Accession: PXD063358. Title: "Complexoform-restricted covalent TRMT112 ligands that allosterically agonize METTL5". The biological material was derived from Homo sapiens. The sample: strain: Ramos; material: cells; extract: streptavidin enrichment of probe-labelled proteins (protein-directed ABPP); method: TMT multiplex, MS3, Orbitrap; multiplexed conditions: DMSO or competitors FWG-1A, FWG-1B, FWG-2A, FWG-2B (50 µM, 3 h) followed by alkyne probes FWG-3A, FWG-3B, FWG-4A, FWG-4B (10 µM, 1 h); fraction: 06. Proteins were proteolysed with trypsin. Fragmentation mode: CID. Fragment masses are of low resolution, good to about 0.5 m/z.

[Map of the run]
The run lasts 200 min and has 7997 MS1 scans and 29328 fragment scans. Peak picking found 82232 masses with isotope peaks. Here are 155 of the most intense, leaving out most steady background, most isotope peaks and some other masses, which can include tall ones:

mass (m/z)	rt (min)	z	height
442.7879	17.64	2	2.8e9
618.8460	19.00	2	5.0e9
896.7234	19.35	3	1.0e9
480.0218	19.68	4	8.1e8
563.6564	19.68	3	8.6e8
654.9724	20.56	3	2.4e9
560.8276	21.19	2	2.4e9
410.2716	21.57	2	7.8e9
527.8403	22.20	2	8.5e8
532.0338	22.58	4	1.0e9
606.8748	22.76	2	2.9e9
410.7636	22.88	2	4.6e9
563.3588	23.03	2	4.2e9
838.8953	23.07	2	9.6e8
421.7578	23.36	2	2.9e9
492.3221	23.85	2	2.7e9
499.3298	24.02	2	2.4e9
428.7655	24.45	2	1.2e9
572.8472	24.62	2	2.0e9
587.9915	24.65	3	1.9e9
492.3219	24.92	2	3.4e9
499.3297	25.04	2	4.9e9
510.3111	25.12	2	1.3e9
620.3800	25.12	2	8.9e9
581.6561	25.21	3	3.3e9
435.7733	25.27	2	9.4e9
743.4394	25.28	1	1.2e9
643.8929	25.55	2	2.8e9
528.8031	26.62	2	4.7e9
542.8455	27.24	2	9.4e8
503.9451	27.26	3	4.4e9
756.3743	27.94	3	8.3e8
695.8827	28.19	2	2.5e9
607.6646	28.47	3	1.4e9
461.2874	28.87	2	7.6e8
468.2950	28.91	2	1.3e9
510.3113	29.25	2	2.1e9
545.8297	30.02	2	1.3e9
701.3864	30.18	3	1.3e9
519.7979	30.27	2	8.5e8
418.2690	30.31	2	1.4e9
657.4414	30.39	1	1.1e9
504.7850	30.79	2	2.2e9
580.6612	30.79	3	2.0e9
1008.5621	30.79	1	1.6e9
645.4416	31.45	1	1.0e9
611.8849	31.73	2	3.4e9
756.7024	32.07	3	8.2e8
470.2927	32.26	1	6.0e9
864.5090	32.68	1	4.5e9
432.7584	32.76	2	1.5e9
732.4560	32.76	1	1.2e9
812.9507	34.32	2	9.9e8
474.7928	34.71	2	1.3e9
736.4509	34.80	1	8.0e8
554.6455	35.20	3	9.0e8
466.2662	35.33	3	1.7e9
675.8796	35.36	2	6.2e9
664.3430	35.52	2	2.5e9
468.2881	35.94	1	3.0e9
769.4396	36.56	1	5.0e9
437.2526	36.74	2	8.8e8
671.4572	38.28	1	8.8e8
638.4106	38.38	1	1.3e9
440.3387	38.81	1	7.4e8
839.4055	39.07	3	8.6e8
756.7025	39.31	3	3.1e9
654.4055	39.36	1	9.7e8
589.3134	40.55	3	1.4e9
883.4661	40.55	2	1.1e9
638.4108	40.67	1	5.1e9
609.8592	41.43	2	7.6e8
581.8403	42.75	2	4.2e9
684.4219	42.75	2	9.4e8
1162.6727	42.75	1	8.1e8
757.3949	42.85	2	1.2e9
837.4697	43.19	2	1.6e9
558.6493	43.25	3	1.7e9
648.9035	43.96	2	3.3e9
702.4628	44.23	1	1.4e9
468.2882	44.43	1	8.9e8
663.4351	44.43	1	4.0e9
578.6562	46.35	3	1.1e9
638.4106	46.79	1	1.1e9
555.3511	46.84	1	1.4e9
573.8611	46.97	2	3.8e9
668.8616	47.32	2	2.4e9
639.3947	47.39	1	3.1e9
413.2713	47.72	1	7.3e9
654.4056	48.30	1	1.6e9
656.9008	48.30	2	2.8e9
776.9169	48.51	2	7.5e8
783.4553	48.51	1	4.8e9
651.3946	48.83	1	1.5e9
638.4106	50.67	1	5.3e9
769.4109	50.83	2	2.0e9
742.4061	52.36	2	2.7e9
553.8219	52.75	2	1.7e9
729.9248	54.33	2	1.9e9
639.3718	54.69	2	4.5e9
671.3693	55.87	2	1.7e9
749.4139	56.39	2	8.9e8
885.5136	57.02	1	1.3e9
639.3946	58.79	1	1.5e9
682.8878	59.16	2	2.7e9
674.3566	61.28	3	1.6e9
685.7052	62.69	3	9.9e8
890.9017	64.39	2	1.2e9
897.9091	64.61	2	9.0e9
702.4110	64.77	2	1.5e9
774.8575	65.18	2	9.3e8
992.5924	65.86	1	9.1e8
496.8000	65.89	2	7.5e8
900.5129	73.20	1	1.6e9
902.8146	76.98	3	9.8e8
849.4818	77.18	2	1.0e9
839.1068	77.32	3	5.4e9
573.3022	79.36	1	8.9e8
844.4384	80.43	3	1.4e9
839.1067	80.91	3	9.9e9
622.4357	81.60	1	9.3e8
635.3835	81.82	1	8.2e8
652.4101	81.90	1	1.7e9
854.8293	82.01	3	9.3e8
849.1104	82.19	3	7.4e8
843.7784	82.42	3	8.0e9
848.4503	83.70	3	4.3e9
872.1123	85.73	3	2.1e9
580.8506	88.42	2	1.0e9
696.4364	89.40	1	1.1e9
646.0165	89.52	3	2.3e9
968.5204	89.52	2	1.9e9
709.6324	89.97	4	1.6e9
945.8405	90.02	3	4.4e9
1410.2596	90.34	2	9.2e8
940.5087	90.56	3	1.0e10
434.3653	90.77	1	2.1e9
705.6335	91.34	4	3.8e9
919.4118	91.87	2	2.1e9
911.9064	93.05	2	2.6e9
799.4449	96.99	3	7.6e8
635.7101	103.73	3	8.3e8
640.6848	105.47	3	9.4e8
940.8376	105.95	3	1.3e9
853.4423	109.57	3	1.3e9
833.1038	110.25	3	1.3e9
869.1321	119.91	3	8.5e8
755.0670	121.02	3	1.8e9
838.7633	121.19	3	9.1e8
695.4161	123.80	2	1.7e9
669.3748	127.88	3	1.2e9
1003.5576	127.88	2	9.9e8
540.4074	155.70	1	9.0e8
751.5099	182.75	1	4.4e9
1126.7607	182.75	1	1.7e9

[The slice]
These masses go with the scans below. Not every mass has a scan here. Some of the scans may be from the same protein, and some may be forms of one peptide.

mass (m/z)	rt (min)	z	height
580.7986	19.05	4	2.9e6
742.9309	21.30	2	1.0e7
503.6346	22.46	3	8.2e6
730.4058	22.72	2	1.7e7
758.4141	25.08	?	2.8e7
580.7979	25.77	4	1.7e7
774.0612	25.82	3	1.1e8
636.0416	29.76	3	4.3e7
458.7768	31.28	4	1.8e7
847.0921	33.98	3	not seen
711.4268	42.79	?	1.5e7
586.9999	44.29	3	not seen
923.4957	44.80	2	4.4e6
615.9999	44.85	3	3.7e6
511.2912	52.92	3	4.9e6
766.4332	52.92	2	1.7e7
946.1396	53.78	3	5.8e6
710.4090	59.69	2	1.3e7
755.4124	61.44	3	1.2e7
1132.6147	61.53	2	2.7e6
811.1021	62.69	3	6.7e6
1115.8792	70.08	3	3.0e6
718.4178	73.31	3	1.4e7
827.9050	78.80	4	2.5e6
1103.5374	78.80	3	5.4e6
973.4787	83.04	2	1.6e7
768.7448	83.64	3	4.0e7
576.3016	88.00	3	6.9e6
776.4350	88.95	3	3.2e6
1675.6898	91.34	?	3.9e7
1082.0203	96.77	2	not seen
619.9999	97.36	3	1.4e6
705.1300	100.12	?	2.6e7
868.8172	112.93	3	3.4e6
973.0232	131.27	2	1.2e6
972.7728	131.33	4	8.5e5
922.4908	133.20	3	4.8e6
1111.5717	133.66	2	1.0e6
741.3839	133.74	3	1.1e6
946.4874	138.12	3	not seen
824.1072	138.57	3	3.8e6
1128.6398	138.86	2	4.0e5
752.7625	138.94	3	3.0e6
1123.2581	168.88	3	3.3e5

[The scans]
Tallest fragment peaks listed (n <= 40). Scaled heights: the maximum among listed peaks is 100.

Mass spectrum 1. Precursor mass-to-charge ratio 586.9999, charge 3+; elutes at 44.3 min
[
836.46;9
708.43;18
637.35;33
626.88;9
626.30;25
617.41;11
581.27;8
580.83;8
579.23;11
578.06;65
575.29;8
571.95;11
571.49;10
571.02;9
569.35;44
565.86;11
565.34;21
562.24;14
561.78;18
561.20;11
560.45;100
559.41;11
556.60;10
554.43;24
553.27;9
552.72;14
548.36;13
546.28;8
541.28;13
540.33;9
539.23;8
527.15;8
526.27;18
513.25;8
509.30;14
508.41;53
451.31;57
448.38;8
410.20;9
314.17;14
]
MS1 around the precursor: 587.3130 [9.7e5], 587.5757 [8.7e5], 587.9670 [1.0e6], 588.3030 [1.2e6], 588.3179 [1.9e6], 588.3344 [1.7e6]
Assignment: K(+304.21)DDFLGAAEGK(+304.21) (prob. 85%); (+304.21)-KDDFLGAAEGK(+304.21) (prob. 5%)
The peaks do not settle the modification site.
Protein: Cell division cycle-associated protein 2 (CDCA2, Q69YH5)
Peak annotations, taking the likeliest candidate: 451.31 y(1), 508.41 y(2), 509.30 y(2) 13C, 526.27 b(7)²⁺, 548.36 b(2), 561.78 b(8)²⁺, 581.27 p-H2O³⁺, 617.41 b(9)-H2O²⁺, 626.30 b(9)²⁺, 637.35 y(3), 708.43 y(4), 836.46 y(6)

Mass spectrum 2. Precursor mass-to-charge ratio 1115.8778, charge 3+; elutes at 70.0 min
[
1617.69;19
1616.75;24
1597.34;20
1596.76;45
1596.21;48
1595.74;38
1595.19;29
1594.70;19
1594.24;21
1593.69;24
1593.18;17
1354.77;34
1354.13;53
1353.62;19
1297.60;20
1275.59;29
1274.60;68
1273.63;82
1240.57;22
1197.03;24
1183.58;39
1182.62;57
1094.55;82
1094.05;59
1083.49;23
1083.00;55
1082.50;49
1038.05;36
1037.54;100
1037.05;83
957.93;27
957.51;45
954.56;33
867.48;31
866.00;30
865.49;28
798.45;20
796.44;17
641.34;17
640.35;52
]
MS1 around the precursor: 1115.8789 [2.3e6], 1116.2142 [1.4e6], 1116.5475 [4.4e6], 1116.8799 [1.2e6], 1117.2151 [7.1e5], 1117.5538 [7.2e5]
Assignment: (+304.21)-GYDSAGVGFDGGNDK(+304.21)DWEANAC(+57.02)K(+304.21) (prob. 90%)
Protein: Glutamine--fructose-6-phosphate aminotransferase [isomerizing] 1 (GFPT1, Q06210)
Peak annotations: 640.35 b(3), 641.34 b(3) 13C, 796.44 y(4), 798.45 b(5), 865.49 y(9)²⁺, 867.48 y(5), 954.56 b(7), 1037.05 y(13)²⁺, 1083.00 b(16)²⁺, 1094.55 y(14)²⁺, 1182.62 y(7), 1183.58 y(7) 13C, 1197.03 y(16)²⁺, 1240.57 b(18)²⁺, 1273.63 b(10), 1297.60 y(8), 1354.13 y(20)²⁺, 1616.75 b(14), 1617.69 b(14) 13C

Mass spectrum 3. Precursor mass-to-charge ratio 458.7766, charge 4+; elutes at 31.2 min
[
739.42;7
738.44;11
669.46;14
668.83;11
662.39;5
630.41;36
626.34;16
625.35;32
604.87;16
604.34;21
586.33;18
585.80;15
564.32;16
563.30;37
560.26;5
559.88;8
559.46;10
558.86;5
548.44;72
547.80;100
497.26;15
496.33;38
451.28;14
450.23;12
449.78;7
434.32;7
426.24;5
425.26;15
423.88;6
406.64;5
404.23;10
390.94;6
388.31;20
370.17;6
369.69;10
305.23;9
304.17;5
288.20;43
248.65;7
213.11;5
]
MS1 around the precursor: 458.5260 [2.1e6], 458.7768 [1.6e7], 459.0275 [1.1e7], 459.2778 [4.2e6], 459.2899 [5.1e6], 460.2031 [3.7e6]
Assignment: (+304.21)-EEVK(+304.21)LEAHIR (prob. 99%)
Protein: Insulin-like growth factor 2 mRNA-binding protein 3 (IGF2BP3, O00425) (or a close relative)
Peak annotations: 213.11 y(3)²⁺, 248.65 y(4)²⁺, 288.20 y(2), 304.17 y(5)-H2O²⁺, 369.69 y(6)²⁺, 390.94 y(7)³⁺, 425.26 y(3), 426.24 y(3) 13C, 434.32 b(1), 496.33 y(4), 497.26 y(4) 13C, 547.80 b(4)²⁺, 563.30 b(2), 564.32 b(2) 13C, 586.33 y(7)²⁺, 604.34 b(5)²⁺, 625.35 y(5), 626.34 y(5) 13C, 662.39 b(3), 668.83 b(6)²⁺, 738.44 y(6), 739.42 y(6) 13C

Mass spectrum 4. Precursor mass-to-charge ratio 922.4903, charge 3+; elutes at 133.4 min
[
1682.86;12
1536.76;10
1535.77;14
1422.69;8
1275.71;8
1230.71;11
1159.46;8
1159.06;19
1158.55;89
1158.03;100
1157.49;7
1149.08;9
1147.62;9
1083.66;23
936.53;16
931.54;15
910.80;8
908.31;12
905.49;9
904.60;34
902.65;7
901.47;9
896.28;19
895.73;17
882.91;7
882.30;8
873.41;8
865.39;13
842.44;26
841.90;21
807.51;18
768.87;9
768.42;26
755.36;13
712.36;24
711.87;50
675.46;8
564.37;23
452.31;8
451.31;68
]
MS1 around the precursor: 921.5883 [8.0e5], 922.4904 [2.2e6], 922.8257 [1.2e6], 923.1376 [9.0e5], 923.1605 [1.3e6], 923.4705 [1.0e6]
Assignment: (+304.21)-QQQLESEQFLFFEDQLK(+304.21) (prob. 99%)
Protein: AMSH-like protease (STAMBPL1, Q96FJ0)
Peak annotations: 451.31 y(1), 452.31 y(1) 13C, 564.37 y(2), 675.46 y(3)-NH3, 711.87 b(9)²⁺, 768.42 b(10)²⁺, 807.51 y(4), 841.90 b(11)²⁺, 865.39 y(11)-H2O²⁺, 931.54 b(5), 936.53 y(5), 1083.66 y(6), 1147.62 b(7), 1149.08 b(16)-H2O²⁺, 1158.03 b(16)²⁺, 1230.71 y(7), 1275.71 b(8), 1422.69 b(9), 1535.77 b(10), 1536.76 b(10) 13C, 1682.86 b(11)

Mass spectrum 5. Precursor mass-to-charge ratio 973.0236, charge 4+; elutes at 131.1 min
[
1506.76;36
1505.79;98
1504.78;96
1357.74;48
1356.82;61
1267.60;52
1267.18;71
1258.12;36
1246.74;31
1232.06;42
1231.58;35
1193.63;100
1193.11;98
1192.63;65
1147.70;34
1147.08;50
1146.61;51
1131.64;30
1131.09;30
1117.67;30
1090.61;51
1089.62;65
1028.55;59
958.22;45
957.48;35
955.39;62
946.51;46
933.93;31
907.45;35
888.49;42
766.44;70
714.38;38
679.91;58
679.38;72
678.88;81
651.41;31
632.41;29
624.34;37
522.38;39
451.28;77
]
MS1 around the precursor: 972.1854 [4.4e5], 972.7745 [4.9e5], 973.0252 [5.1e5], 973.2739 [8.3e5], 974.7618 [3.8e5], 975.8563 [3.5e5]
Assignment: (+304.21)-TLLQQTQEEEPSTQSSQAVAAPLGPLLDEAK(+304.21) picked at isotope +1 (prob. 80%)
Protein: tRNA endonuclease ANKZF1 (ANKZF1, Q9H8Y5), if the peptide is right
Peak annotations: 451.28 y(1), 522.38 y(2), 632.41 b(3), 651.41 y(3), 678.88 y(10)²⁺, 714.38 y(11)²⁺, 766.44 y(4), 888.49 b(5), 1089.62 y(7), 1090.61 y(7) 13C, 1117.67 b(7), 1146.61 y(8), 1193.11 y(21)²⁺, 1231.58 b(20)²⁺, 1246.74 b(8), 1356.82 y(10), 1357.74 y(10) 13C, 1504.78 b(10)

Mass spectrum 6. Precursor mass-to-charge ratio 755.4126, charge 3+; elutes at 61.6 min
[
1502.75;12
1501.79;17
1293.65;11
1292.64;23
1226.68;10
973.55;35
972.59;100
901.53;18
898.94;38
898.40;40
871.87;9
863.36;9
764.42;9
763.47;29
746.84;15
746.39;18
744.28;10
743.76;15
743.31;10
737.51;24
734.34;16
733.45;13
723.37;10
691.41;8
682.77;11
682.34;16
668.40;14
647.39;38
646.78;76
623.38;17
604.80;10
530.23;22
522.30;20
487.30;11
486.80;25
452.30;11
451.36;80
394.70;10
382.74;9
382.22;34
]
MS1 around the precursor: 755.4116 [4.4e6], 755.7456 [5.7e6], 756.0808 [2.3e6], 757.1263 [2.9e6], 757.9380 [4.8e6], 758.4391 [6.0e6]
Assignment: (+304.21)-SLEGPLAPSTDEPSQK(+304.21) (prob. 90%)
Protein: Kelch-like protein 6 (KLHL6, Q8WZ60)
Peak annotations: 382.22 y(4)²⁺, 394.70 b(5)²⁺, 451.36 y(1), 452.30 y(1) 13C, 486.80 b(7)²⁺, 487.30 b(2)-H2O, 646.78 y(9)²⁺, 682.34 y(10)²⁺, 691.41 b(4), 746.39 y(4)-NH3, 763.47 y(4), 764.42 y(4) 13C, 898.40 b(15)-H2O²⁺, 901.53 b(6), 972.59 b(7), 973.55 b(7) 13C, 1292.64 y(9), 1293.65 y(9) 13C, 1501.79 b(12), 1502.75 b(12) 13C

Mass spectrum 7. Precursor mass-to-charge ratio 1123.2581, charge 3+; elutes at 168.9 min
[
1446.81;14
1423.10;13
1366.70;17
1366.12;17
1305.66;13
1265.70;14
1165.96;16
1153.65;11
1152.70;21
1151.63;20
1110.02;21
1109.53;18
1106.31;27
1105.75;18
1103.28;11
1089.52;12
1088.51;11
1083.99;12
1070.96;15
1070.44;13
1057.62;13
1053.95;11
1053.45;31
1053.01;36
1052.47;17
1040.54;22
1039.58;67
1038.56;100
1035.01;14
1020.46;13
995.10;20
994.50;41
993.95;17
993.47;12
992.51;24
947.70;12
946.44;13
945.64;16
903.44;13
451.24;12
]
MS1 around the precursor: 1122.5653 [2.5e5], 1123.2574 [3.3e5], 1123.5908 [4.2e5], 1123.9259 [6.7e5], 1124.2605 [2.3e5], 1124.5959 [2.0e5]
Assignment: (+304.21)-NVEDETPQDLTEESLVLLPFDDLK(+304.21) (prob. 60%)
Protein: NF-kappa-B inhibitor epsilon (NFKBIE, O00221), if the peptide is right
Peak annotations: 451.24 y(1), 992.51 b(6), 993.47 b(6) 13C, 993.95 b(15)-H2O²⁺, 1020.46 y(6)-H2O, 1038.56 y(6), 1039.58 y(6) 13C, 1053.01 b(16)²⁺, 1089.52 b(7), 1109.53 b(17)²⁺, 1151.63 y(7), 1165.96 b(18)²⁺

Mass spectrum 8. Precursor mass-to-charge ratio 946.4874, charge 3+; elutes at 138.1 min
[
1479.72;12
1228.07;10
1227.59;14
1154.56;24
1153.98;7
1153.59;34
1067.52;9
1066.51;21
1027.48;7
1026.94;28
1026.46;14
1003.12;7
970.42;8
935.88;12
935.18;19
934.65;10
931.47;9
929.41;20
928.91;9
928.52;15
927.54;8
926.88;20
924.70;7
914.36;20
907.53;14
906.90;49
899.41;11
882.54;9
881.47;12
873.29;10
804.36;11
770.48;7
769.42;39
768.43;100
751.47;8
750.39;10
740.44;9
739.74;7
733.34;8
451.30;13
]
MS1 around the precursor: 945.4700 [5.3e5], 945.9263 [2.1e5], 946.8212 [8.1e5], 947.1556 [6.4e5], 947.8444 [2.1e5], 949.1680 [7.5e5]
Assignment: (+304.21)-VTFGEDLSPEVFDESLPANTPLR (prob. 60%)
Protein: Cell division cycle-associated protein 2 (CDCA2, Q69YH5), if the peptide is right
Peak annotations: 739.74 b(11)²⁺, 750.39 y(7)-H2O, 768.43 y(7), 769.42 y(7) 13C, 804.36 b(12)-H2O²⁺, 881.47 y(8), 935.88 b(14)²⁺, 1026.46 b(16)-H2O²⁺, 1066.51 b(7), 1067.52 b(7) 13C, 1153.59 b(8), 1227.59 b(20)²⁺

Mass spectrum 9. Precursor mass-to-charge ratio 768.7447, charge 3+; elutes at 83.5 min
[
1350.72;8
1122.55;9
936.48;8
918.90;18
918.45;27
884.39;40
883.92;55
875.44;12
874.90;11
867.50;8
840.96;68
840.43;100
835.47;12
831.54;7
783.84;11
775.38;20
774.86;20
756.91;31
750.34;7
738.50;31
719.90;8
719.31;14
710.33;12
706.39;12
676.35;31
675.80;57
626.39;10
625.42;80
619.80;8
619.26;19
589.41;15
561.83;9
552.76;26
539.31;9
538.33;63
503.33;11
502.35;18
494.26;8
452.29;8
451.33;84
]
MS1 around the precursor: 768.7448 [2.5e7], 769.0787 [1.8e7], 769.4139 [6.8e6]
Assignment: (+304.21)-AC(+57.02)AVETSVDLSEISSK(+304.21) (prob. 99%)
Protein: Cell division cycle-associated protein 2 (CDCA2, Q69YH5)
Peak annotations: 451.33 y(1), 452.29 y(1) 13C, 538.33 y(2), 539.31 y(2) 13C, 552.76 b(8)-H2O²⁺, 561.83 b(8)²⁺, 589.41 b(3)-H2O, 619.26 b(9)²⁺, 625.42 y(3), 626.39 y(3) 13C, 675.80 b(10)²⁺, 706.39 b(4), 710.33 b(11)-H2O²⁺, 719.31 b(11)²⁺, 738.50 y(4), 774.86 b(12)-H2O²⁺, 783.84 b(12)²⁺, 831.54 b(13)-H2O²⁺, 835.47 b(5), 840.43 b(13)²⁺, 867.50 y(5), 874.90 b(14)-H2O²⁺, 883.92 b(14)²⁺, 918.45 b(6)-H2O or b(15)-H2O²⁺, 936.48 b(6), 1122.55 b(8), 1350.72 b(10)

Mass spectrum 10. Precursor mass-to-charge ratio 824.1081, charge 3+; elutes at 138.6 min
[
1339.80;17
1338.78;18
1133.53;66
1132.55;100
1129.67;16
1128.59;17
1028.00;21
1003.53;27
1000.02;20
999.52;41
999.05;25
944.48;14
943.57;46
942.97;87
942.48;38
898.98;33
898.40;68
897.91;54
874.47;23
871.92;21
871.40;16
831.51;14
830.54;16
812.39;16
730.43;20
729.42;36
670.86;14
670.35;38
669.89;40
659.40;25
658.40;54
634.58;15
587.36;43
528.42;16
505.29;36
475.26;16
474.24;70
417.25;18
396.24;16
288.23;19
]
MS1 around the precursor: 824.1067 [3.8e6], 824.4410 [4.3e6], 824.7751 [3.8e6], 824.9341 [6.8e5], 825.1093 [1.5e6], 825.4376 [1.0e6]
Assignment: (+304.21)-AEPNSAEEPLGQLTAALGELR (prob. 99%)
Protein: Fanconi anemia group A protein (FANCA, O15360)
Peak annotations: 288.23 y(2), 417.25 y(3), 474.24 y(4), 475.26 y(4) 13C, 505.29 b(2), 587.36 y(5), 658.40 y(6), 659.40 y(6) 13C, 669.89 y(13)²⁺, 729.42 y(7), 730.43 y(7) 13C, 830.54 y(8), 871.92 b(14)²⁺, 874.47 b(6), 897.91 b(15)-H2O²⁺, 942.97 b(16)²⁺, 943.57 y(9), 944.48 y(9) 13C, 999.52 b(17)²⁺, 1003.53 b(7), 1028.00 b(18)²⁺, 1128.59 y(11), 1132.55 b(8), 1133.53 b(8) 13C, 1338.78 y(13), 1339.80 y(13) 13C

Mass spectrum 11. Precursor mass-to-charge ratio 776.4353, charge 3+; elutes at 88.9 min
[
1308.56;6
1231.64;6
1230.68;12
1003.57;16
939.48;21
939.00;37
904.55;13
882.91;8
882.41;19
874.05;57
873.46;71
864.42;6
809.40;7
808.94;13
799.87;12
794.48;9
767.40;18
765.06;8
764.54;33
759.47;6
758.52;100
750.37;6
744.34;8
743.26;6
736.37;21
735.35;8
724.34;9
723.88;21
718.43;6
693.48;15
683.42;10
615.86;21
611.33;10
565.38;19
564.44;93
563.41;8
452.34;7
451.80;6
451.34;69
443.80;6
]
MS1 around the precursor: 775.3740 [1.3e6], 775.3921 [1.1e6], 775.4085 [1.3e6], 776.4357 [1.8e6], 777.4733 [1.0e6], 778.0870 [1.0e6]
Assignment: (+304.21)-DLNASVVNIDTSTEIK(+304.21) (prob. 99%)
Protein: tRNA (32-2'-O)-methyltransferase regulator THADA (THADA, Q6YHU6)
Peak annotations: 451.34 y(1), 564.44 y(2), 565.38 y(2) 13C, 615.86 b(9)²⁺, 693.48 y(3), 718.43 b(4), 723.88 b(11)²⁺, 758.52 b(12)-H2O²⁺, 767.40 b(12)²⁺, 794.48 y(4), 808.94 b(13)-H2O²⁺, 864.42 y(5)-NH3, 873.46 b(14)-H2O²⁺, 882.41 b(14)²⁺, 904.55 b(6), 939.00 b(15)²⁺, 1003.57 b(7), 1230.68 b(9), 1231.64 b(9) 13C

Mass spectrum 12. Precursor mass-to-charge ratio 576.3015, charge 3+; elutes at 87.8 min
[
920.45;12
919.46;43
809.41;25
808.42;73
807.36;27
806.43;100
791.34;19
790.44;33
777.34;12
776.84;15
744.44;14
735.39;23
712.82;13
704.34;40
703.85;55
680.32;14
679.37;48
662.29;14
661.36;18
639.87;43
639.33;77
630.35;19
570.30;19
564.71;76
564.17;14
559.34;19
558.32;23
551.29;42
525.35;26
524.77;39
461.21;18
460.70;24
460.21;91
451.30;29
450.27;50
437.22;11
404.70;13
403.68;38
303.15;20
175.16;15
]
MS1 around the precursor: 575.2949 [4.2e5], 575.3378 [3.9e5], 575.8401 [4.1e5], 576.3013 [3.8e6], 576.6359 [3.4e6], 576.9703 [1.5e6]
Assignment: (+304.21)-DLSDAIEQTFQR (prob. 99%)
Protein: Cell division cycle-associated protein 2 (CDCA2, Q69YH5)
Peak annotations: 175.16 y(1), 303.15 y(2), 450.27 y(3), 460.21 b(6)²⁺, 524.77 b(7)²⁺, 551.29 y(4), 570.30 p-H2O³⁺, 630.35 b(9)-H2O²⁺, 639.33 b(9)²⁺, 661.36 y(5)-H2O, 679.37 y(5), 680.32 y(5) 13C, 703.85 b(10)-H2O²⁺, 712.82 b(10)²⁺, 735.39 b(4), 776.84 b(11)²⁺, 806.43 b(5), 807.36 b(5) 13C, 808.42 y(6), 809.41 y(6) 13C, 919.46 b(6), 920.45 b(6) 13C

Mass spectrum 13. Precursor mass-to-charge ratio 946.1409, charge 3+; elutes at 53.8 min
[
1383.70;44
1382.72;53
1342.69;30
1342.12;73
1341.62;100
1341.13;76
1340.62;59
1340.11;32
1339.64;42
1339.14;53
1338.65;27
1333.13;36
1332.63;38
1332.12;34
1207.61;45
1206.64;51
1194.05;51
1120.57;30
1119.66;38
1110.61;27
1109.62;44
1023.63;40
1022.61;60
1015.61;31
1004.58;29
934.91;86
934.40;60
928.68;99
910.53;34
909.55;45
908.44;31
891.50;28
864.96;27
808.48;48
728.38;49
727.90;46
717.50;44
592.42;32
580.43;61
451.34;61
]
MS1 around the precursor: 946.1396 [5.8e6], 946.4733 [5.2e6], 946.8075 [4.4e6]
Assignment: (+304.21)-SSISETLSGTDTFSSSNNHEK(+304.21) (prob. 99%)
Protein: Cell division cycle-associated protein 2 (CDCA2, Q69YH5)
Peak annotations: 451.34 y(1), 580.43 y(2), 592.42 b(3), 717.50 y(3), 727.90 y(10)²⁺, 808.48 b(5), 891.50 b(6)-H2O, 909.55 b(6), 1004.58 b(7)-H2O, 1022.61 b(7), 1023.63 b(7) 13C, 1109.62 b(8), 1110.61 b(8) 13C, 1119.66 y(7), 1120.57 y(7) 13C, 1194.05 b(20)²⁺, 1206.64 y(8), 1207.61 y(8) 13C, 1382.72 b(11), 1383.70 b(11) 13C

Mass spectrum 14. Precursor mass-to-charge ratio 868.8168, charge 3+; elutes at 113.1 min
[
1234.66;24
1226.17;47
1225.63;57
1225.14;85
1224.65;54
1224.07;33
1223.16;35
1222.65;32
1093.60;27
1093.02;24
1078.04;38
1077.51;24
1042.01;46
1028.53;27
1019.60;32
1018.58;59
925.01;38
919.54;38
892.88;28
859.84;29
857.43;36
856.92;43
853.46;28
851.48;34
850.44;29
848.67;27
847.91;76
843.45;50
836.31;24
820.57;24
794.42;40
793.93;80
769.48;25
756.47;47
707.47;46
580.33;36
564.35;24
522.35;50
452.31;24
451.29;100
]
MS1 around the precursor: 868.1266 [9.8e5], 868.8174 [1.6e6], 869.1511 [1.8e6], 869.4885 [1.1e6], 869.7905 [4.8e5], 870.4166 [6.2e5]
Assignment: (+304.21)-DIIK(+304.21)EYTDVYPEIIER (prob. 90%)
Protein: Melanoma-associated antigen D2 (MAGED2, Q9UNF1)
Peak annotations: 756.47 y(6), 793.93 b(8)²⁺, 843.45 b(9)²⁺, 919.54 y(7), 925.01 b(10)²⁺, 1018.58 y(8), 1019.60 y(8) 13C, 1093.60 y(15)²⁺, 1234.66 y(10)

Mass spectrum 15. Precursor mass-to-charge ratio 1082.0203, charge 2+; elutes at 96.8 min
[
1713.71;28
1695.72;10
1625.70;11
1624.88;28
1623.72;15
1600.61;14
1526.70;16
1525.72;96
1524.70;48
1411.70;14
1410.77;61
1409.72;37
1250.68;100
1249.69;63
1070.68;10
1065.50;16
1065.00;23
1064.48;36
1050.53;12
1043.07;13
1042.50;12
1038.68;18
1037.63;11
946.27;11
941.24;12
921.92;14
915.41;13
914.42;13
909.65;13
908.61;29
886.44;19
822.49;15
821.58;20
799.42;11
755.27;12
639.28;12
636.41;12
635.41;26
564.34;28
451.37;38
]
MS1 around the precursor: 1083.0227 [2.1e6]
Assignment: TGYAFVDC(+57.02)PDESWALK(+304.21) (prob. 99%)
Protein: Insulin-like growth factor 2 mRNA-binding protein 3 (IGF2BP3, O00425)
Peak annotations: 451.37 y(1), 564.34 y(2), 635.41 y(3), 636.41 y(3) 13C, 639.28 b(6), 821.58 y(4), 908.61 y(5), 909.65 y(5) 13C, 914.42 b(8), 1037.63 y(6), 1249.69 y(8), 1409.72 y(9), 1524.70 y(10), 1623.72 y(11)

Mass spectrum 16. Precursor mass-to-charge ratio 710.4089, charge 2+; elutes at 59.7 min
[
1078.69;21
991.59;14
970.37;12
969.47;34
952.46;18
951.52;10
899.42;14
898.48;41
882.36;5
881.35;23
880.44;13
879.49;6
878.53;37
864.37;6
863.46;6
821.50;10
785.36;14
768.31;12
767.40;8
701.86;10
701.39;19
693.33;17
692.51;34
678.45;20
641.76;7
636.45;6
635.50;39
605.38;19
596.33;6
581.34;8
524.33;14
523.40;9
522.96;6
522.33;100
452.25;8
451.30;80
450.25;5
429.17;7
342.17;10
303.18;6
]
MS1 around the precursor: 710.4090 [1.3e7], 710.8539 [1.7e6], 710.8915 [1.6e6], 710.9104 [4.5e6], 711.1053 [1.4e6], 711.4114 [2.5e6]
Assignment: NNLSLGDALAK(+304.21) (prob. 99%)
Protein: Patatin-like phospholipase domain-containing protein 2 (PNPLA2, Q96AD5)
Peak annotations: 342.17 b(3), 429.17 b(4), 451.30 y(1), 452.25 y(1) 13C, 522.33 y(2), 524.33 b(5)-H2O, 581.34 b(6)-H2O, 596.33 y(9)²⁺, 635.50 y(3), 636.45 y(3) 13C, 701.39 p-H2O²⁺, 767.40 b(8)-H2O, 768.31 b(8)-NH3, 785.36 b(8), 821.50 y(5), 878.53 y(6), 879.49 y(6) 13C, 880.44 b(9)-H2O, 881.35 b(9)-NH3, 882.36 b(9)-NH3 13C, 898.48 b(9), 899.42 b(9) 13C, 951.52 b(10)-H2O, 952.46 b(10)-NH3, 969.47 b(10), 970.37 b(10) 13C, 991.59 y(7), 1078.69 y(8)

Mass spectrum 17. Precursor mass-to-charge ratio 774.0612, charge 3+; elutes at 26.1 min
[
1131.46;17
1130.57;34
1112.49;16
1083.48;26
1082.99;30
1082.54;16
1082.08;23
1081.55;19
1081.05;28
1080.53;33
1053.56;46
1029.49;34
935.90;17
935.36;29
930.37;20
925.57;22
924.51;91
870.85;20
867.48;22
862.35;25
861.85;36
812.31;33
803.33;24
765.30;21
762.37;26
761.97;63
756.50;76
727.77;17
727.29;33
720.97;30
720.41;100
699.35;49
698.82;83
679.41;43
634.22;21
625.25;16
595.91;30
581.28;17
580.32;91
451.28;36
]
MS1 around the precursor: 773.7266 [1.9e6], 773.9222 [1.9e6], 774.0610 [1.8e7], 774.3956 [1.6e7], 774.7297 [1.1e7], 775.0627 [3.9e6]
Assignment: (+304.21)-SYSC(+57.02)QVTHEGSTVEK(+304.21) (prob. 99%)
Protein: Immunoglobulin lambda constant 2 (IGLC2, P0DOY2) (or a close relative)
Peak annotations: 451.28 y(1), 580.32 y(2), 581.28 y(2) 13C, 595.91 y(8)²⁺, 634.22 b(8)²⁺, 679.41 y(3), 698.82 b(9)²⁺, 727.29 b(10)²⁺, 761.97 b(11)-H2O²⁺, 812.31 b(12)-H2O²⁺, 861.85 b(13)-H2O²⁺, 867.48 y(5), 870.85 b(13)²⁺, 924.51 y(6), 925.57 y(6) 13C, 930.37 b(5), 935.36 b(14)²⁺, 1029.49 b(6), 1053.56 y(7), 1112.49 b(7)-H2O, 1130.57 b(7), 1131.46 b(7) 13C

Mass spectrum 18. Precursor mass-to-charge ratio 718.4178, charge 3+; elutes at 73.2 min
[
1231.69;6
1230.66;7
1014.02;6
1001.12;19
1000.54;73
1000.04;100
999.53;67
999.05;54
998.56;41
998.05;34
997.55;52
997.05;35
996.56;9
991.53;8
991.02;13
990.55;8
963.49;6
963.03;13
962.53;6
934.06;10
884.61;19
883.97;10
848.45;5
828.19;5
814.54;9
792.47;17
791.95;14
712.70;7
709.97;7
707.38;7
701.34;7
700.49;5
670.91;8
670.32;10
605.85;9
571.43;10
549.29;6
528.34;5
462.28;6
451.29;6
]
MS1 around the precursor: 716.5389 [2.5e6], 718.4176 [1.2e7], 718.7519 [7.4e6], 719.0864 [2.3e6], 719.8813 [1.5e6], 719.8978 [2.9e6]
Assignment: (+304.21)-GK(+304.21)ESSIENEIAVLR (prob. 90%)
Protein: Calcium/calmodulin-dependent protein kinase type 1D (CAMK1D, Q8IU85)
Peak annotations: 462.28 b(3)²⁺, 549.29 b(5)²⁺, 571.43 y(5), 605.85 b(6)²⁺, 670.32 b(7)²⁺, 700.49 y(6), 712.70 p-H2O³⁺, 791.95 b(9)²⁺, 814.54 y(7), 848.45 b(10)²⁺, 883.97 b(11)²⁺, 990.55 b(13)²⁺, 1230.66 y(11), 1231.69 y(11) 13C

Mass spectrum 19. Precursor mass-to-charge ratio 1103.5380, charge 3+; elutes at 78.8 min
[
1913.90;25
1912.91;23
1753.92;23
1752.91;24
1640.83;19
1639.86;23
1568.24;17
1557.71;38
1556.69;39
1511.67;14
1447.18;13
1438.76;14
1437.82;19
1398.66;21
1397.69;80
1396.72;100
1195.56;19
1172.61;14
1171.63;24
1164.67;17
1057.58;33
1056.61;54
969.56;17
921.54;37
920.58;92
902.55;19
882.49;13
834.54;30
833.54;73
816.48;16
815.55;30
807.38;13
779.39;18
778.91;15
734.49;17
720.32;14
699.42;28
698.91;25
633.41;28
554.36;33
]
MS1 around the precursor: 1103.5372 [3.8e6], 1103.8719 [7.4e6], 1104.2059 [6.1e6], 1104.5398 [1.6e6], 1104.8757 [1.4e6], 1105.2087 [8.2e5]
Assignment: (+304.21)-NTITVSPFSGESDIC(+57.02)PQDSSTNIHELR (prob. 99%)
Protein: Patatin-like phospholipase domain-containing protein 2 (PNPLA2, Q96AD5)
Peak annotations: 554.36 y(4), 633.41 b(3), 698.91 y(12)²⁺, 734.49 b(4), 778.91 y(13)²⁺, 815.55 b(5)-H2O, 833.54 b(5), 834.54 b(5) 13C, 882.49 y(7), 902.55 b(6)-H2O, 920.58 b(6), 921.54 b(6) 13C, 969.56 y(8), 1056.61 y(9), 1057.58 y(9) 13C, 1164.67 b(8), 1171.63 y(10), 1172.61 y(10) 13C, 1396.72 y(12), 1397.69 y(12) 13C, 1437.82 b(11), 1438.76 b(11) 13C, 1447.18 b(24)²⁺, 1511.67 b(25)²⁺, 1556.69 y(13), 1557.71 y(13) 13C, 1568.24 b(26)²⁺, 1639.86 b(13), 1640.83 b(13) 13C, 1752.91 b(14), 1753.92 b(14) 13C, 1912.91 b(15), 1913.90 b(15) 13C

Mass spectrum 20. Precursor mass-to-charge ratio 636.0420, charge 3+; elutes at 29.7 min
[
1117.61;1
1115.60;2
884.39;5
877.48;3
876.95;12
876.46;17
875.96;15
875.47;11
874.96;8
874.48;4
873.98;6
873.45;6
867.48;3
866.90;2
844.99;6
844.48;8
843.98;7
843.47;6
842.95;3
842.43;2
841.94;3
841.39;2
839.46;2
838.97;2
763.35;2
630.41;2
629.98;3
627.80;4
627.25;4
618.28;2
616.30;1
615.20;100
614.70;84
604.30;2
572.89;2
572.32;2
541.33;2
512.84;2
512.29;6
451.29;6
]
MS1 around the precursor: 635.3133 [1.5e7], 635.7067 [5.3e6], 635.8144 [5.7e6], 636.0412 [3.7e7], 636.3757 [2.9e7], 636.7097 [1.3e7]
Assignment: (+304.21)-AEEEIM(+15.99)K(+304.21)K(+304.21) (prob. 90%)
Protein: Insulin-like growth factor 2 mRNA-binding protein 3 (IGF2BP3, O00425)
Peak annotations: 451.29 y(1), 512.29 b(6)²⁺, 572.32 y(4)²⁺, 763.35 b(4), 876.46 b(5)

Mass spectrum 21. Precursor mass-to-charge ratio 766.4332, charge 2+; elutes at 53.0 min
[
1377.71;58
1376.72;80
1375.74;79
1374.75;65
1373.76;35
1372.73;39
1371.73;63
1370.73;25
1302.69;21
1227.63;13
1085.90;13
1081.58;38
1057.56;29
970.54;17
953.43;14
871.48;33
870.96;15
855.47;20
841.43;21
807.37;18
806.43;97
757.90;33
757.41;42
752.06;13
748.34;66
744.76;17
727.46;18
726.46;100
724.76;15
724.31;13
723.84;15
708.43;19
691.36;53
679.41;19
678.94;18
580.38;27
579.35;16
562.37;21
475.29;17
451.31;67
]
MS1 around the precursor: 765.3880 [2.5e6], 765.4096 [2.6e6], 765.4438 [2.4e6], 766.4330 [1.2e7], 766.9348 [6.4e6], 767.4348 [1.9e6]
Assignment: (+304.21)-GLSEDFQK(+304.21) (prob. 99%)
Protein: Neurochondrin (NCDN, Q9UBB6)
Peak annotations: 451.31 y(1), 475.29 b(2), 562.37 b(3), 579.35 y(2), 691.36 b(4), 708.43 y(3)-H2O, 726.46 y(3), 727.46 y(3) 13C, 757.41 p-H2O²⁺, 806.43 b(5), 807.37 b(5) 13C, 841.43 y(4), 953.43 b(6), 970.54 y(5), 1057.56 y(6), 1081.58 b(7)

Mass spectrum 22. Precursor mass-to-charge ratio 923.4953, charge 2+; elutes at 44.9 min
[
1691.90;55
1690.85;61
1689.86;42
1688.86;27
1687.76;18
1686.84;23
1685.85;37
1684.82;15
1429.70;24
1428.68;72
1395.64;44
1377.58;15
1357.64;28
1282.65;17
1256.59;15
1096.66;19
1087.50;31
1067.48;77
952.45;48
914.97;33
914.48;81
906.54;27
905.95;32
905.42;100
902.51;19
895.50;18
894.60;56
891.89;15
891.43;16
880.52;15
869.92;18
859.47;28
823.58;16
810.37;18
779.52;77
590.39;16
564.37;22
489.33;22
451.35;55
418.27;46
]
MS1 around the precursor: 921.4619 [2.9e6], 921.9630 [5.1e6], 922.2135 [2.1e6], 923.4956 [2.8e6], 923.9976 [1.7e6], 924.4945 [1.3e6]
Assignment: (+304.21)-IATC(+57.02)SDDNTLK(+304.21) (prob. 99%)
Protein: Denticleless protein homolog (DTL, Q9NZJ0)
Peak annotations: 418.27 b(1), 451.35 y(1), 489.33 b(2), 564.37 y(2), 590.39 b(3), 779.52 y(4), 894.60 y(5), 895.50 y(5) 13C, 914.48 p-H2O²⁺, 952.45 b(6), 1067.48 b(7), 1096.66 y(7), 1256.59 y(8), 1282.65 b(9), 1357.64 y(9), 1377.58 b(10)-H2O, 1395.64 b(10), 1428.68 y(10), 1429.70 y(10) 13C

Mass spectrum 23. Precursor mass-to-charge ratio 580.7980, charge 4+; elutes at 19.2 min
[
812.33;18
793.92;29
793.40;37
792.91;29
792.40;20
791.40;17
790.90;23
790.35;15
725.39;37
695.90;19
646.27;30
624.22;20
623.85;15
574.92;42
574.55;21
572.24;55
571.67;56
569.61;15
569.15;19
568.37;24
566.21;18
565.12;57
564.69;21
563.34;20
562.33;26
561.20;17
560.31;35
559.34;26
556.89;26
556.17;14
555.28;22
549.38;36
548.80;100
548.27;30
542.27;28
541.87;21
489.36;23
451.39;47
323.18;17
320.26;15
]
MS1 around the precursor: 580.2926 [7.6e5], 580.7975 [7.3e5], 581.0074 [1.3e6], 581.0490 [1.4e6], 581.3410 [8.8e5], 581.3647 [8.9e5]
Assignment: (+304.21)-SYSC(+57.02)QVTHEGSTVEK(+304.21) (prob. 90%)
Protein: Immunoglobulin lambda constant 2 (IGLC2, P0DOY2) (or a close relative)
Peak annotations: 451.39 y(1), 555.28 b(2), 556.89 b(7)-H2O²⁺, 560.31 y(12)³⁺, 562.33 y(2)-H2O, 646.27 y(9)²⁺, 695.90 y(10)²⁺

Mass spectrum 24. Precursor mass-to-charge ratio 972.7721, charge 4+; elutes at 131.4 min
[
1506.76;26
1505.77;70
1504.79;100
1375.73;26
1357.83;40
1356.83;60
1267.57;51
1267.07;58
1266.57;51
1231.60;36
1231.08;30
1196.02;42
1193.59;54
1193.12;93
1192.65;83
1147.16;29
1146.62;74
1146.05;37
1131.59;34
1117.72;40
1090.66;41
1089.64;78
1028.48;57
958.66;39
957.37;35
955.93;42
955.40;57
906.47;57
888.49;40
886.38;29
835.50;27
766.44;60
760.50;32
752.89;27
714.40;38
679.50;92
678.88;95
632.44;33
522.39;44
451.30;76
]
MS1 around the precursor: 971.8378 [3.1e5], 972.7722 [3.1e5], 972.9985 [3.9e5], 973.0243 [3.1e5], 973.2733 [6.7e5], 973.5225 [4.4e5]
Assignment: (+304.21)-TLLQQTQEEEPSTQSSQAVAAPLGPLLDEAK(+304.21) (prob. 90%)
Protein: tRNA endonuclease ANKZF1 (ANKZF1, Q9H8Y5)
Peak annotations: 451.30 y(1), 522.39 y(2), 632.44 b(3), 678.88 y(10)²⁺, 714.40 y(11)²⁺, 752.89 b(10)²⁺, 760.50 b(4), 766.44 y(4), 888.49 b(5), 1089.64 y(7), 1090.66 y(7) 13C, 1117.72 b(7), 1146.05 b(18)²⁺, 1146.62 y(8), 1193.12 y(21)²⁺, 1196.02 b(19)²⁺, 1231.60 b(20)²⁺, 1267.07 b(21)²⁺, 1356.83 y(10), 1357.83 y(10) 13C, 1375.73 b(9), 1504.79 b(10), 1505.77 b(10) 13C

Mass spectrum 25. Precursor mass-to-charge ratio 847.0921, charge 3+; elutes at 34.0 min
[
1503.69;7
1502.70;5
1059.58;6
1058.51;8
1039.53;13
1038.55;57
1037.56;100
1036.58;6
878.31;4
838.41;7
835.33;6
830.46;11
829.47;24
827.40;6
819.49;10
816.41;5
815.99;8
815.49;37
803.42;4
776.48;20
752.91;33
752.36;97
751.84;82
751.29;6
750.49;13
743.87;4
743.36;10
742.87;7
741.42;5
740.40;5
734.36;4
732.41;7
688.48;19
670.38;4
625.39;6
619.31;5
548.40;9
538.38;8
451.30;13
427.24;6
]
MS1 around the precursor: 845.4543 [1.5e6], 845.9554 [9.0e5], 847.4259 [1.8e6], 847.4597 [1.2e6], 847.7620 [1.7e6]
Assignment: (+304.21)-SSATVTGEPPSYSSGSDSSK(+304.21) (prob. 90%)
Protein: Nuclear pore complex protein Nup214 (NUP214, P35658)
Peak annotations: 451.30 y(1), 538.38 y(2), 625.39 y(3), 740.40 y(4), 742.87 y(12)-H2O²⁺, 750.49 b(5), 752.36 y(12)²⁺, 819.49 b(14)-H2O²⁺, 827.40 y(5), 1037.56 b(8), 1038.55 b(8) 13C, 1058.51 y(8), 1059.58 y(8) 13C, 1502.70 y(12)

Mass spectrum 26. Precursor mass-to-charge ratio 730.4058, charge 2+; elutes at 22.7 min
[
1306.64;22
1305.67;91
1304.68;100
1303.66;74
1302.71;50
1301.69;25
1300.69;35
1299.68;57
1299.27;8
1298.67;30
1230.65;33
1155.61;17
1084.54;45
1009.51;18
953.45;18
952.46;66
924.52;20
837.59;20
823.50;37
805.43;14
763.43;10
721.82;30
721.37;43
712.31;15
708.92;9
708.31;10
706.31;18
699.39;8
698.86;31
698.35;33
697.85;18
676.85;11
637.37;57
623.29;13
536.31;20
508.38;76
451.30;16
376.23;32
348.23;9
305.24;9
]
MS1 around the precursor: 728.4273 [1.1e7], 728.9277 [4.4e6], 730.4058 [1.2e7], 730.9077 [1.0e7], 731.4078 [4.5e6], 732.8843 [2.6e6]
Assignment: (+304.21)-AC(+57.02)STVEGK(+304.21) (prob. 99%)
Protein: BRCA1-A complex subunit RAP80 (UIMC1, Q96RL1)
Peak annotations: 348.23 a(1), 376.23 b(1), 451.30 y(1), 508.38 y(2), 536.31 b(2), 623.29 b(3), 637.37 y(3), 706.31 b(4)-H2O, 721.37 p-H2O²⁺, 805.43 b(5)-H2O, 823.50 b(5), 837.59 y(5), 924.52 y(6), 952.46 b(6), 953.45 b(6) 13C, 1009.51 b(7), 1084.54 y(7)

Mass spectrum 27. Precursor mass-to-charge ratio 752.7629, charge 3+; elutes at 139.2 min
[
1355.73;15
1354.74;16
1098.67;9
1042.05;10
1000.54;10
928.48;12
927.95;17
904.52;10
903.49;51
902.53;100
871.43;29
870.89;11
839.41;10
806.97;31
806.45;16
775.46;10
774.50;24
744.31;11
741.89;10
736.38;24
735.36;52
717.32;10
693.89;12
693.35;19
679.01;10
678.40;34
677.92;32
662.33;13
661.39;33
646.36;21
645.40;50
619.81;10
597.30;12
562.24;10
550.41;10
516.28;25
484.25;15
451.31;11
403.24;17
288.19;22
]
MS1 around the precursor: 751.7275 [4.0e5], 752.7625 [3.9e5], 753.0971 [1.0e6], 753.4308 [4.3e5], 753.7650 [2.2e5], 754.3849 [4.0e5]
Assignment: (+304.21)-EQVLQPVSAELLELDIR (prob. 99%)
Protein: Guanine nucleotide-binding protein-like 1 (GNL1, P36915)
Peak annotations: 288.19 y(2), 403.24 y(3), 516.28 y(4), 562.24 b(2), 619.81 b(9)-H2O²⁺, 645.40 y(5), 646.36 y(5) 13C, 661.39 b(3), 662.33 b(3) 13C, 677.92 y(12)²⁺, 693.35 b(10)²⁺, 741.89 y(13)²⁺, 774.50 b(4), 775.46 b(4) 13C, 806.45 b(12)²⁺, 870.89 b(13)²⁺, 902.53 b(5), 903.49 b(5) 13C, 927.95 b(14)²⁺, 1000.54 y(8), 1042.05 b(16)²⁺, 1098.67 b(7), 1354.74 y(12), 1355.73 y(12) 13C

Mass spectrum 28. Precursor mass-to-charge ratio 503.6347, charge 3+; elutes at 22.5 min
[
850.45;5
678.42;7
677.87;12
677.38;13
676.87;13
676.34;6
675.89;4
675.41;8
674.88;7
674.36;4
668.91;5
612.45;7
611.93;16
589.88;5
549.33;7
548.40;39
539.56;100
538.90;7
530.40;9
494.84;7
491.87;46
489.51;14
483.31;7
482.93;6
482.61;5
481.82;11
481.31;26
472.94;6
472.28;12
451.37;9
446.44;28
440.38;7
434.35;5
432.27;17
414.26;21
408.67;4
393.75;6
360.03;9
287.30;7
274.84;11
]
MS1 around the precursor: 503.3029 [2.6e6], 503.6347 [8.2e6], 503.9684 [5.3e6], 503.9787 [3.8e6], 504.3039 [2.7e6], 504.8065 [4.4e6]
Assignment: (+304.21)-EREELPK(+304.21) (prob. 75%)
Protein: V-set and immunoglobulin domain-containing protein 10 (VSIG10, Q8N0Z9), if the peptide is right
Peak annotations: 274.84 y(2)²⁺, 451.37 y(1), 472.28 b(5)-H2O²⁺, 481.31 b(5)²⁺, 548.40 y(2), 549.33 y(2) 13C

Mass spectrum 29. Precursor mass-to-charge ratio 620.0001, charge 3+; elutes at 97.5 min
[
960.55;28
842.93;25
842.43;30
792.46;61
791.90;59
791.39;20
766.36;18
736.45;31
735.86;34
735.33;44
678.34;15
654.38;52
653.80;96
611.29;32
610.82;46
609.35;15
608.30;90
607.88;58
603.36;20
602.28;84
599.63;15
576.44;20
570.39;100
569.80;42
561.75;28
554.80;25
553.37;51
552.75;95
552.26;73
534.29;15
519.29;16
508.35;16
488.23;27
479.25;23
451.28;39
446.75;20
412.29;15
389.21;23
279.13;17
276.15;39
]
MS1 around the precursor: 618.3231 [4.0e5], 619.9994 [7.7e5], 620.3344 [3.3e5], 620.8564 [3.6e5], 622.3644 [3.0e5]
Assignment: (+304.21)-NSGDITTELAYLTR (prob. 90%)
Protein: Leukocyte receptor cluster member 8 (LENG8, Q96PV6)
Peak annotations: 276.15 y(2), 389.21 y(3), 488.23 b(2)-H2O or b(7)-H2O²⁺, 534.29 y(9)²⁺ or y(4)-H2O, 552.26 y(4), 561.75 b(8)²⁺, 653.80 b(10)²⁺, 678.34 b(4), 735.33 b(11)²⁺, 791.39 b(5), 791.90 b(12)²⁺, 842.43 b(13)²⁺

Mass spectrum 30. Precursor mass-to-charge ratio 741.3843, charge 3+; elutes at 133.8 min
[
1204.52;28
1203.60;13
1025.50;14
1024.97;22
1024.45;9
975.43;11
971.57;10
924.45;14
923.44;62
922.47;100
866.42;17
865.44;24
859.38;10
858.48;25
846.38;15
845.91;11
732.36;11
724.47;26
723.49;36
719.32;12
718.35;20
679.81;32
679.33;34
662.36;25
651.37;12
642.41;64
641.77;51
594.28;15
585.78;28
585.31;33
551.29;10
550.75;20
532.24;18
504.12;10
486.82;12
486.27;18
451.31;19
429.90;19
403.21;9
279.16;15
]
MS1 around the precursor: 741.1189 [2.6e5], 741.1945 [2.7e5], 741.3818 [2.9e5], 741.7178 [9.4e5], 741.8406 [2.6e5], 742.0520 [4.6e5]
Assignment: (+304.21)-DNQPVLESLGFWEEVR (prob. 99%)
Protein: tRNA (32-2'-O)-methyltransferase regulator THADA (THADA, Q6YHU6)
Peak annotations: 403.21 y(3), 429.90 b(5)²⁺, 486.27 b(6)²⁺, 532.24 y(4), 585.31 b(8)-H2O²⁺, 594.28 b(8)²⁺, 641.77 b(9)-H2O²⁺, 662.36 b(3), 679.33 b(10)²⁺, 718.35 y(5), 719.32 y(5) 13C, 723.49 y(12)-H2O²⁺, 732.36 y(12)²⁺, 846.38 b(12)²⁺, 858.48 b(5), 859.38 b(5) 13C, 865.44 y(6), 866.42 y(6) 13C, 922.47 y(7), 923.44 y(7) 13C, 971.57 b(6), 975.43 b(14)²⁺, 1024.97 b(15)²⁺

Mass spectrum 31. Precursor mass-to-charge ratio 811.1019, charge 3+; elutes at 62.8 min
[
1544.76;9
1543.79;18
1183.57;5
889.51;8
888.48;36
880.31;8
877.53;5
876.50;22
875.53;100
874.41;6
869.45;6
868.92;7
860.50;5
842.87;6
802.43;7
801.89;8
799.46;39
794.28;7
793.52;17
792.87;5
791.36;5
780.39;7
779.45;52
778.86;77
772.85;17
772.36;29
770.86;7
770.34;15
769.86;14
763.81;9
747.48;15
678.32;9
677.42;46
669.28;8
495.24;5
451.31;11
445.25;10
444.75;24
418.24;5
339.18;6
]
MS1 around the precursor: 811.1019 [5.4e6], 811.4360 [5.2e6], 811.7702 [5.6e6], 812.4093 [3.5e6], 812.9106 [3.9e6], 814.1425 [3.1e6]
Assignment: (+304.21)-ISLEQPPNGSDTPNPEK(+304.21) (prob. 99%)
Protein: Probable ATP-dependent RNA helicase DDX20 (DDX20, Q9UHI6)
Peak annotations: 339.18 y(3)²⁺, 418.24 b(1), 444.75 y(5)²⁺, 451.31 y(1), 495.24 y(6)²⁺, 677.42 y(3), 678.32 y(3) 13C, 747.48 b(4), 763.81 b(12)-H2O²⁺ or b(12)-NH3²⁺, 769.86 y(12)-H2O²⁺, 772.36 b(12)²⁺, 778.86 y(12)²⁺, 791.36 y(4), 842.87 y(13)²⁺, 868.92 b(14)-H2O²⁺, 875.53 b(5), 876.50 b(5) 13C, 888.48 y(5), 889.51 y(5) 13C, 1183.57 b(8), 1543.79 b(12), 1544.76 b(12) 13C

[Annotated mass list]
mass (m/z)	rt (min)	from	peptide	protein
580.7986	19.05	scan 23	(+304.21)-SYSC(+57.02)QVTHEGSTVEK(+304.21)	IGLC2 (or a close relative)
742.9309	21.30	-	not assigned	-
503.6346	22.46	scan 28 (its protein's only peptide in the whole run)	(+304.21)-EREELPK(+304.21) (uncertain)	VSIG10, if the peptide is right (rests on one peptide)
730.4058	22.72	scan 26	(+304.21)-AC(+57.02)STVEGK(+304.21)	UIMC1
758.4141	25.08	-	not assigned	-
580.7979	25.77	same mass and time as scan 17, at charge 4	(+304.21)-SYSC(+57.02)QVTHEGSTVEK(+304.21)	IGLC2 (or a close relative)
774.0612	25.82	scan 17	(+304.21)-SYSC(+57.02)QVTHEGSTVEK(+304.21)	IGLC2 (or a close relative)
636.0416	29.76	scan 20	(+304.21)-AEEEIM(+15.99)K(+304.21)K(+304.21)	IGF2BP3
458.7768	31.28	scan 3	(+304.21)-EEVK(+304.21)LEAHIR	IGF2BP3 (or a close relative)
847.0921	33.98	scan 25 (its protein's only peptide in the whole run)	(+304.21)-SSATVTGEPPSYSSGSDSSK(+304.21)	NUP214 (rests on one peptide)
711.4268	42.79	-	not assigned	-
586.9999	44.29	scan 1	K(+304.21)DDFLGAAEGK(+304.21) (site uncertain)	CDCA2
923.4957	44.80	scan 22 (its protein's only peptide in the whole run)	(+304.21)-IATC(+57.02)SDDNTLK(+304.21)	DTL (rests on one peptide)
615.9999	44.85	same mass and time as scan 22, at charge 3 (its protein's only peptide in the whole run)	(+304.21)-IATC(+57.02)SDDNTLK(+304.21)	DTL (rests on one peptide)
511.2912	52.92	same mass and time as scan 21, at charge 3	(+304.21)-GLSEDFQK(+304.21)	NCDN
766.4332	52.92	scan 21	(+304.21)-GLSEDFQK(+304.21)	NCDN
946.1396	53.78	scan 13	(+304.21)-SSISETLSGTDTFSSSNNHEK(+304.21)	CDCA2
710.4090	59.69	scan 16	NNLSLGDALAK(+304.21)	PNPLA2
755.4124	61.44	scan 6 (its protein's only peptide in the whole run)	(+304.21)-SLEGPLAPSTDEPSQK(+304.21)	KLHL6 (rests on one peptide)
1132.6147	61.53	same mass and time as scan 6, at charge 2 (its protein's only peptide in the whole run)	(+304.21)-SLEGPLAPSTDEPSQK(+304.21)	KLHL6 (rests on one peptide)
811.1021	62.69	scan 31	(+304.21)-ISLEQPPNGSDTPNPEK(+304.21)	DDX20
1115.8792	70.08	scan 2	(+304.21)-GYDSAGVGFDGGNDK(+304.21)DWEANAC(+57.02)K(+304.21)	GFPT1
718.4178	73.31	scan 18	(+304.21)-GK(+304.21)ESSIENEIAVLR	CAMK1D
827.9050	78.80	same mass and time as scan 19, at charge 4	(+304.21)-NTITVSPFSGESDIC(+57.02)PQDSSTNIHELR	PNPLA2
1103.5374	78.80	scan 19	(+304.21)-NTITVSPFSGESDIC(+57.02)PQDSSTNIHELR	PNPLA2
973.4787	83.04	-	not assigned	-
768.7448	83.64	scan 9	(+304.21)-AC(+57.02)AVETSVDLSEISSK(+304.21)	CDCA2
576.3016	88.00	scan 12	(+304.21)-DLSDAIEQTFQR	CDCA2
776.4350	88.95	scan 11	(+304.21)-DLNASVVNIDTSTEIK(+304.21)	THADA
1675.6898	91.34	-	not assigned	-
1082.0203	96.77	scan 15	TGYAFVDC(+57.02)PDESWALK(+304.21)	IGF2BP3
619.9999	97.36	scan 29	(+304.21)-NSGDITTELAYLTR	LENG8
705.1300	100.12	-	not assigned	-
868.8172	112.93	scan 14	(+304.21)-DIIK(+304.21)EYTDVYPEIIER	MAGED2
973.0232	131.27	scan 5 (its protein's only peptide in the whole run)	(+304.21)-TLLQQTQEEEPSTQSSQAVAAPLGPLLDEAK(+304.21) picked at isotope +1 (uncertain)	ANKZF1, if the peptide is right (rests on one peptide)
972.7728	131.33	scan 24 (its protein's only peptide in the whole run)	(+304.21)-TLLQQTQEEEPSTQSSQAVAAPLGPLLDEAK(+304.21)	ANKZF1 (rests on one peptide)
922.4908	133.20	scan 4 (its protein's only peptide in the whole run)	(+304.21)-QQQLESEQFLFFEDQLK(+304.21)	STAMBPL1 (rests on one peptide)
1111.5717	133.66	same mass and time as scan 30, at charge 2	(+304.21)-DNQPVLESLGFWEEVR	THADA
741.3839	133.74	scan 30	(+304.21)-DNQPVLESLGFWEEVR	THADA
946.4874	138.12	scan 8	(+304.21)-VTFGEDLSPEVFDESLPANTPLR (uncertain)	CDCA2, if the peptide is right
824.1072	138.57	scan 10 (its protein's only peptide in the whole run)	(+304.21)-AEPNSAEEPLGQLTAALGELR	FANCA (rests on one peptide)
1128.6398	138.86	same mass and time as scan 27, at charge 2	(+304.21)-EQVLQPVSAELLELDIR	GNL1
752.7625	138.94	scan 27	(+304.21)-EQVLQPVSAELLELDIR	GNL1
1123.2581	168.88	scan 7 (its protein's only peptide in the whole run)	(+304.21)-NVEDETPQDLTEESLVLLPFDDLK(+304.21) (uncertain)	NFKBIE, if the peptide is right (rests on one peptide)

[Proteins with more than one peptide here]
- Scans 1, 9, 12 and 13: 4 peptides of Cell division cycle-associated protein 2 (CDCA2, Q69YH5). These scans cover residues 234-249, 474-494, 766-776 and 872-883 of its 1023 residues. Scan 8 may belong here too.
- Scans 3, 15 and 20: 3 peptides of Insulin-like growth factor 2 mRNA-binding protein 3 (IGF2BP3, O00425). These scans cover residues 37-52, 339-346 and 484-493 of its 579 residues. 1 of the peptides could also come from a close relative.
- Scans 11 and 30: 2 peptides of tRNA (32-2'-O)-methyltransferase regulator THADA (THADA, Q6YHU6). These scans cover residues 1020-1035 and 1476-1491 of its 1953 residues.
- Scans 16 and 19: 2 peptides of Patatin-like phospholipase domain-containing protein 2 (PNPLA2, Q96AD5). These scans cover residues 180-206 and 425-435 of its 504 residues.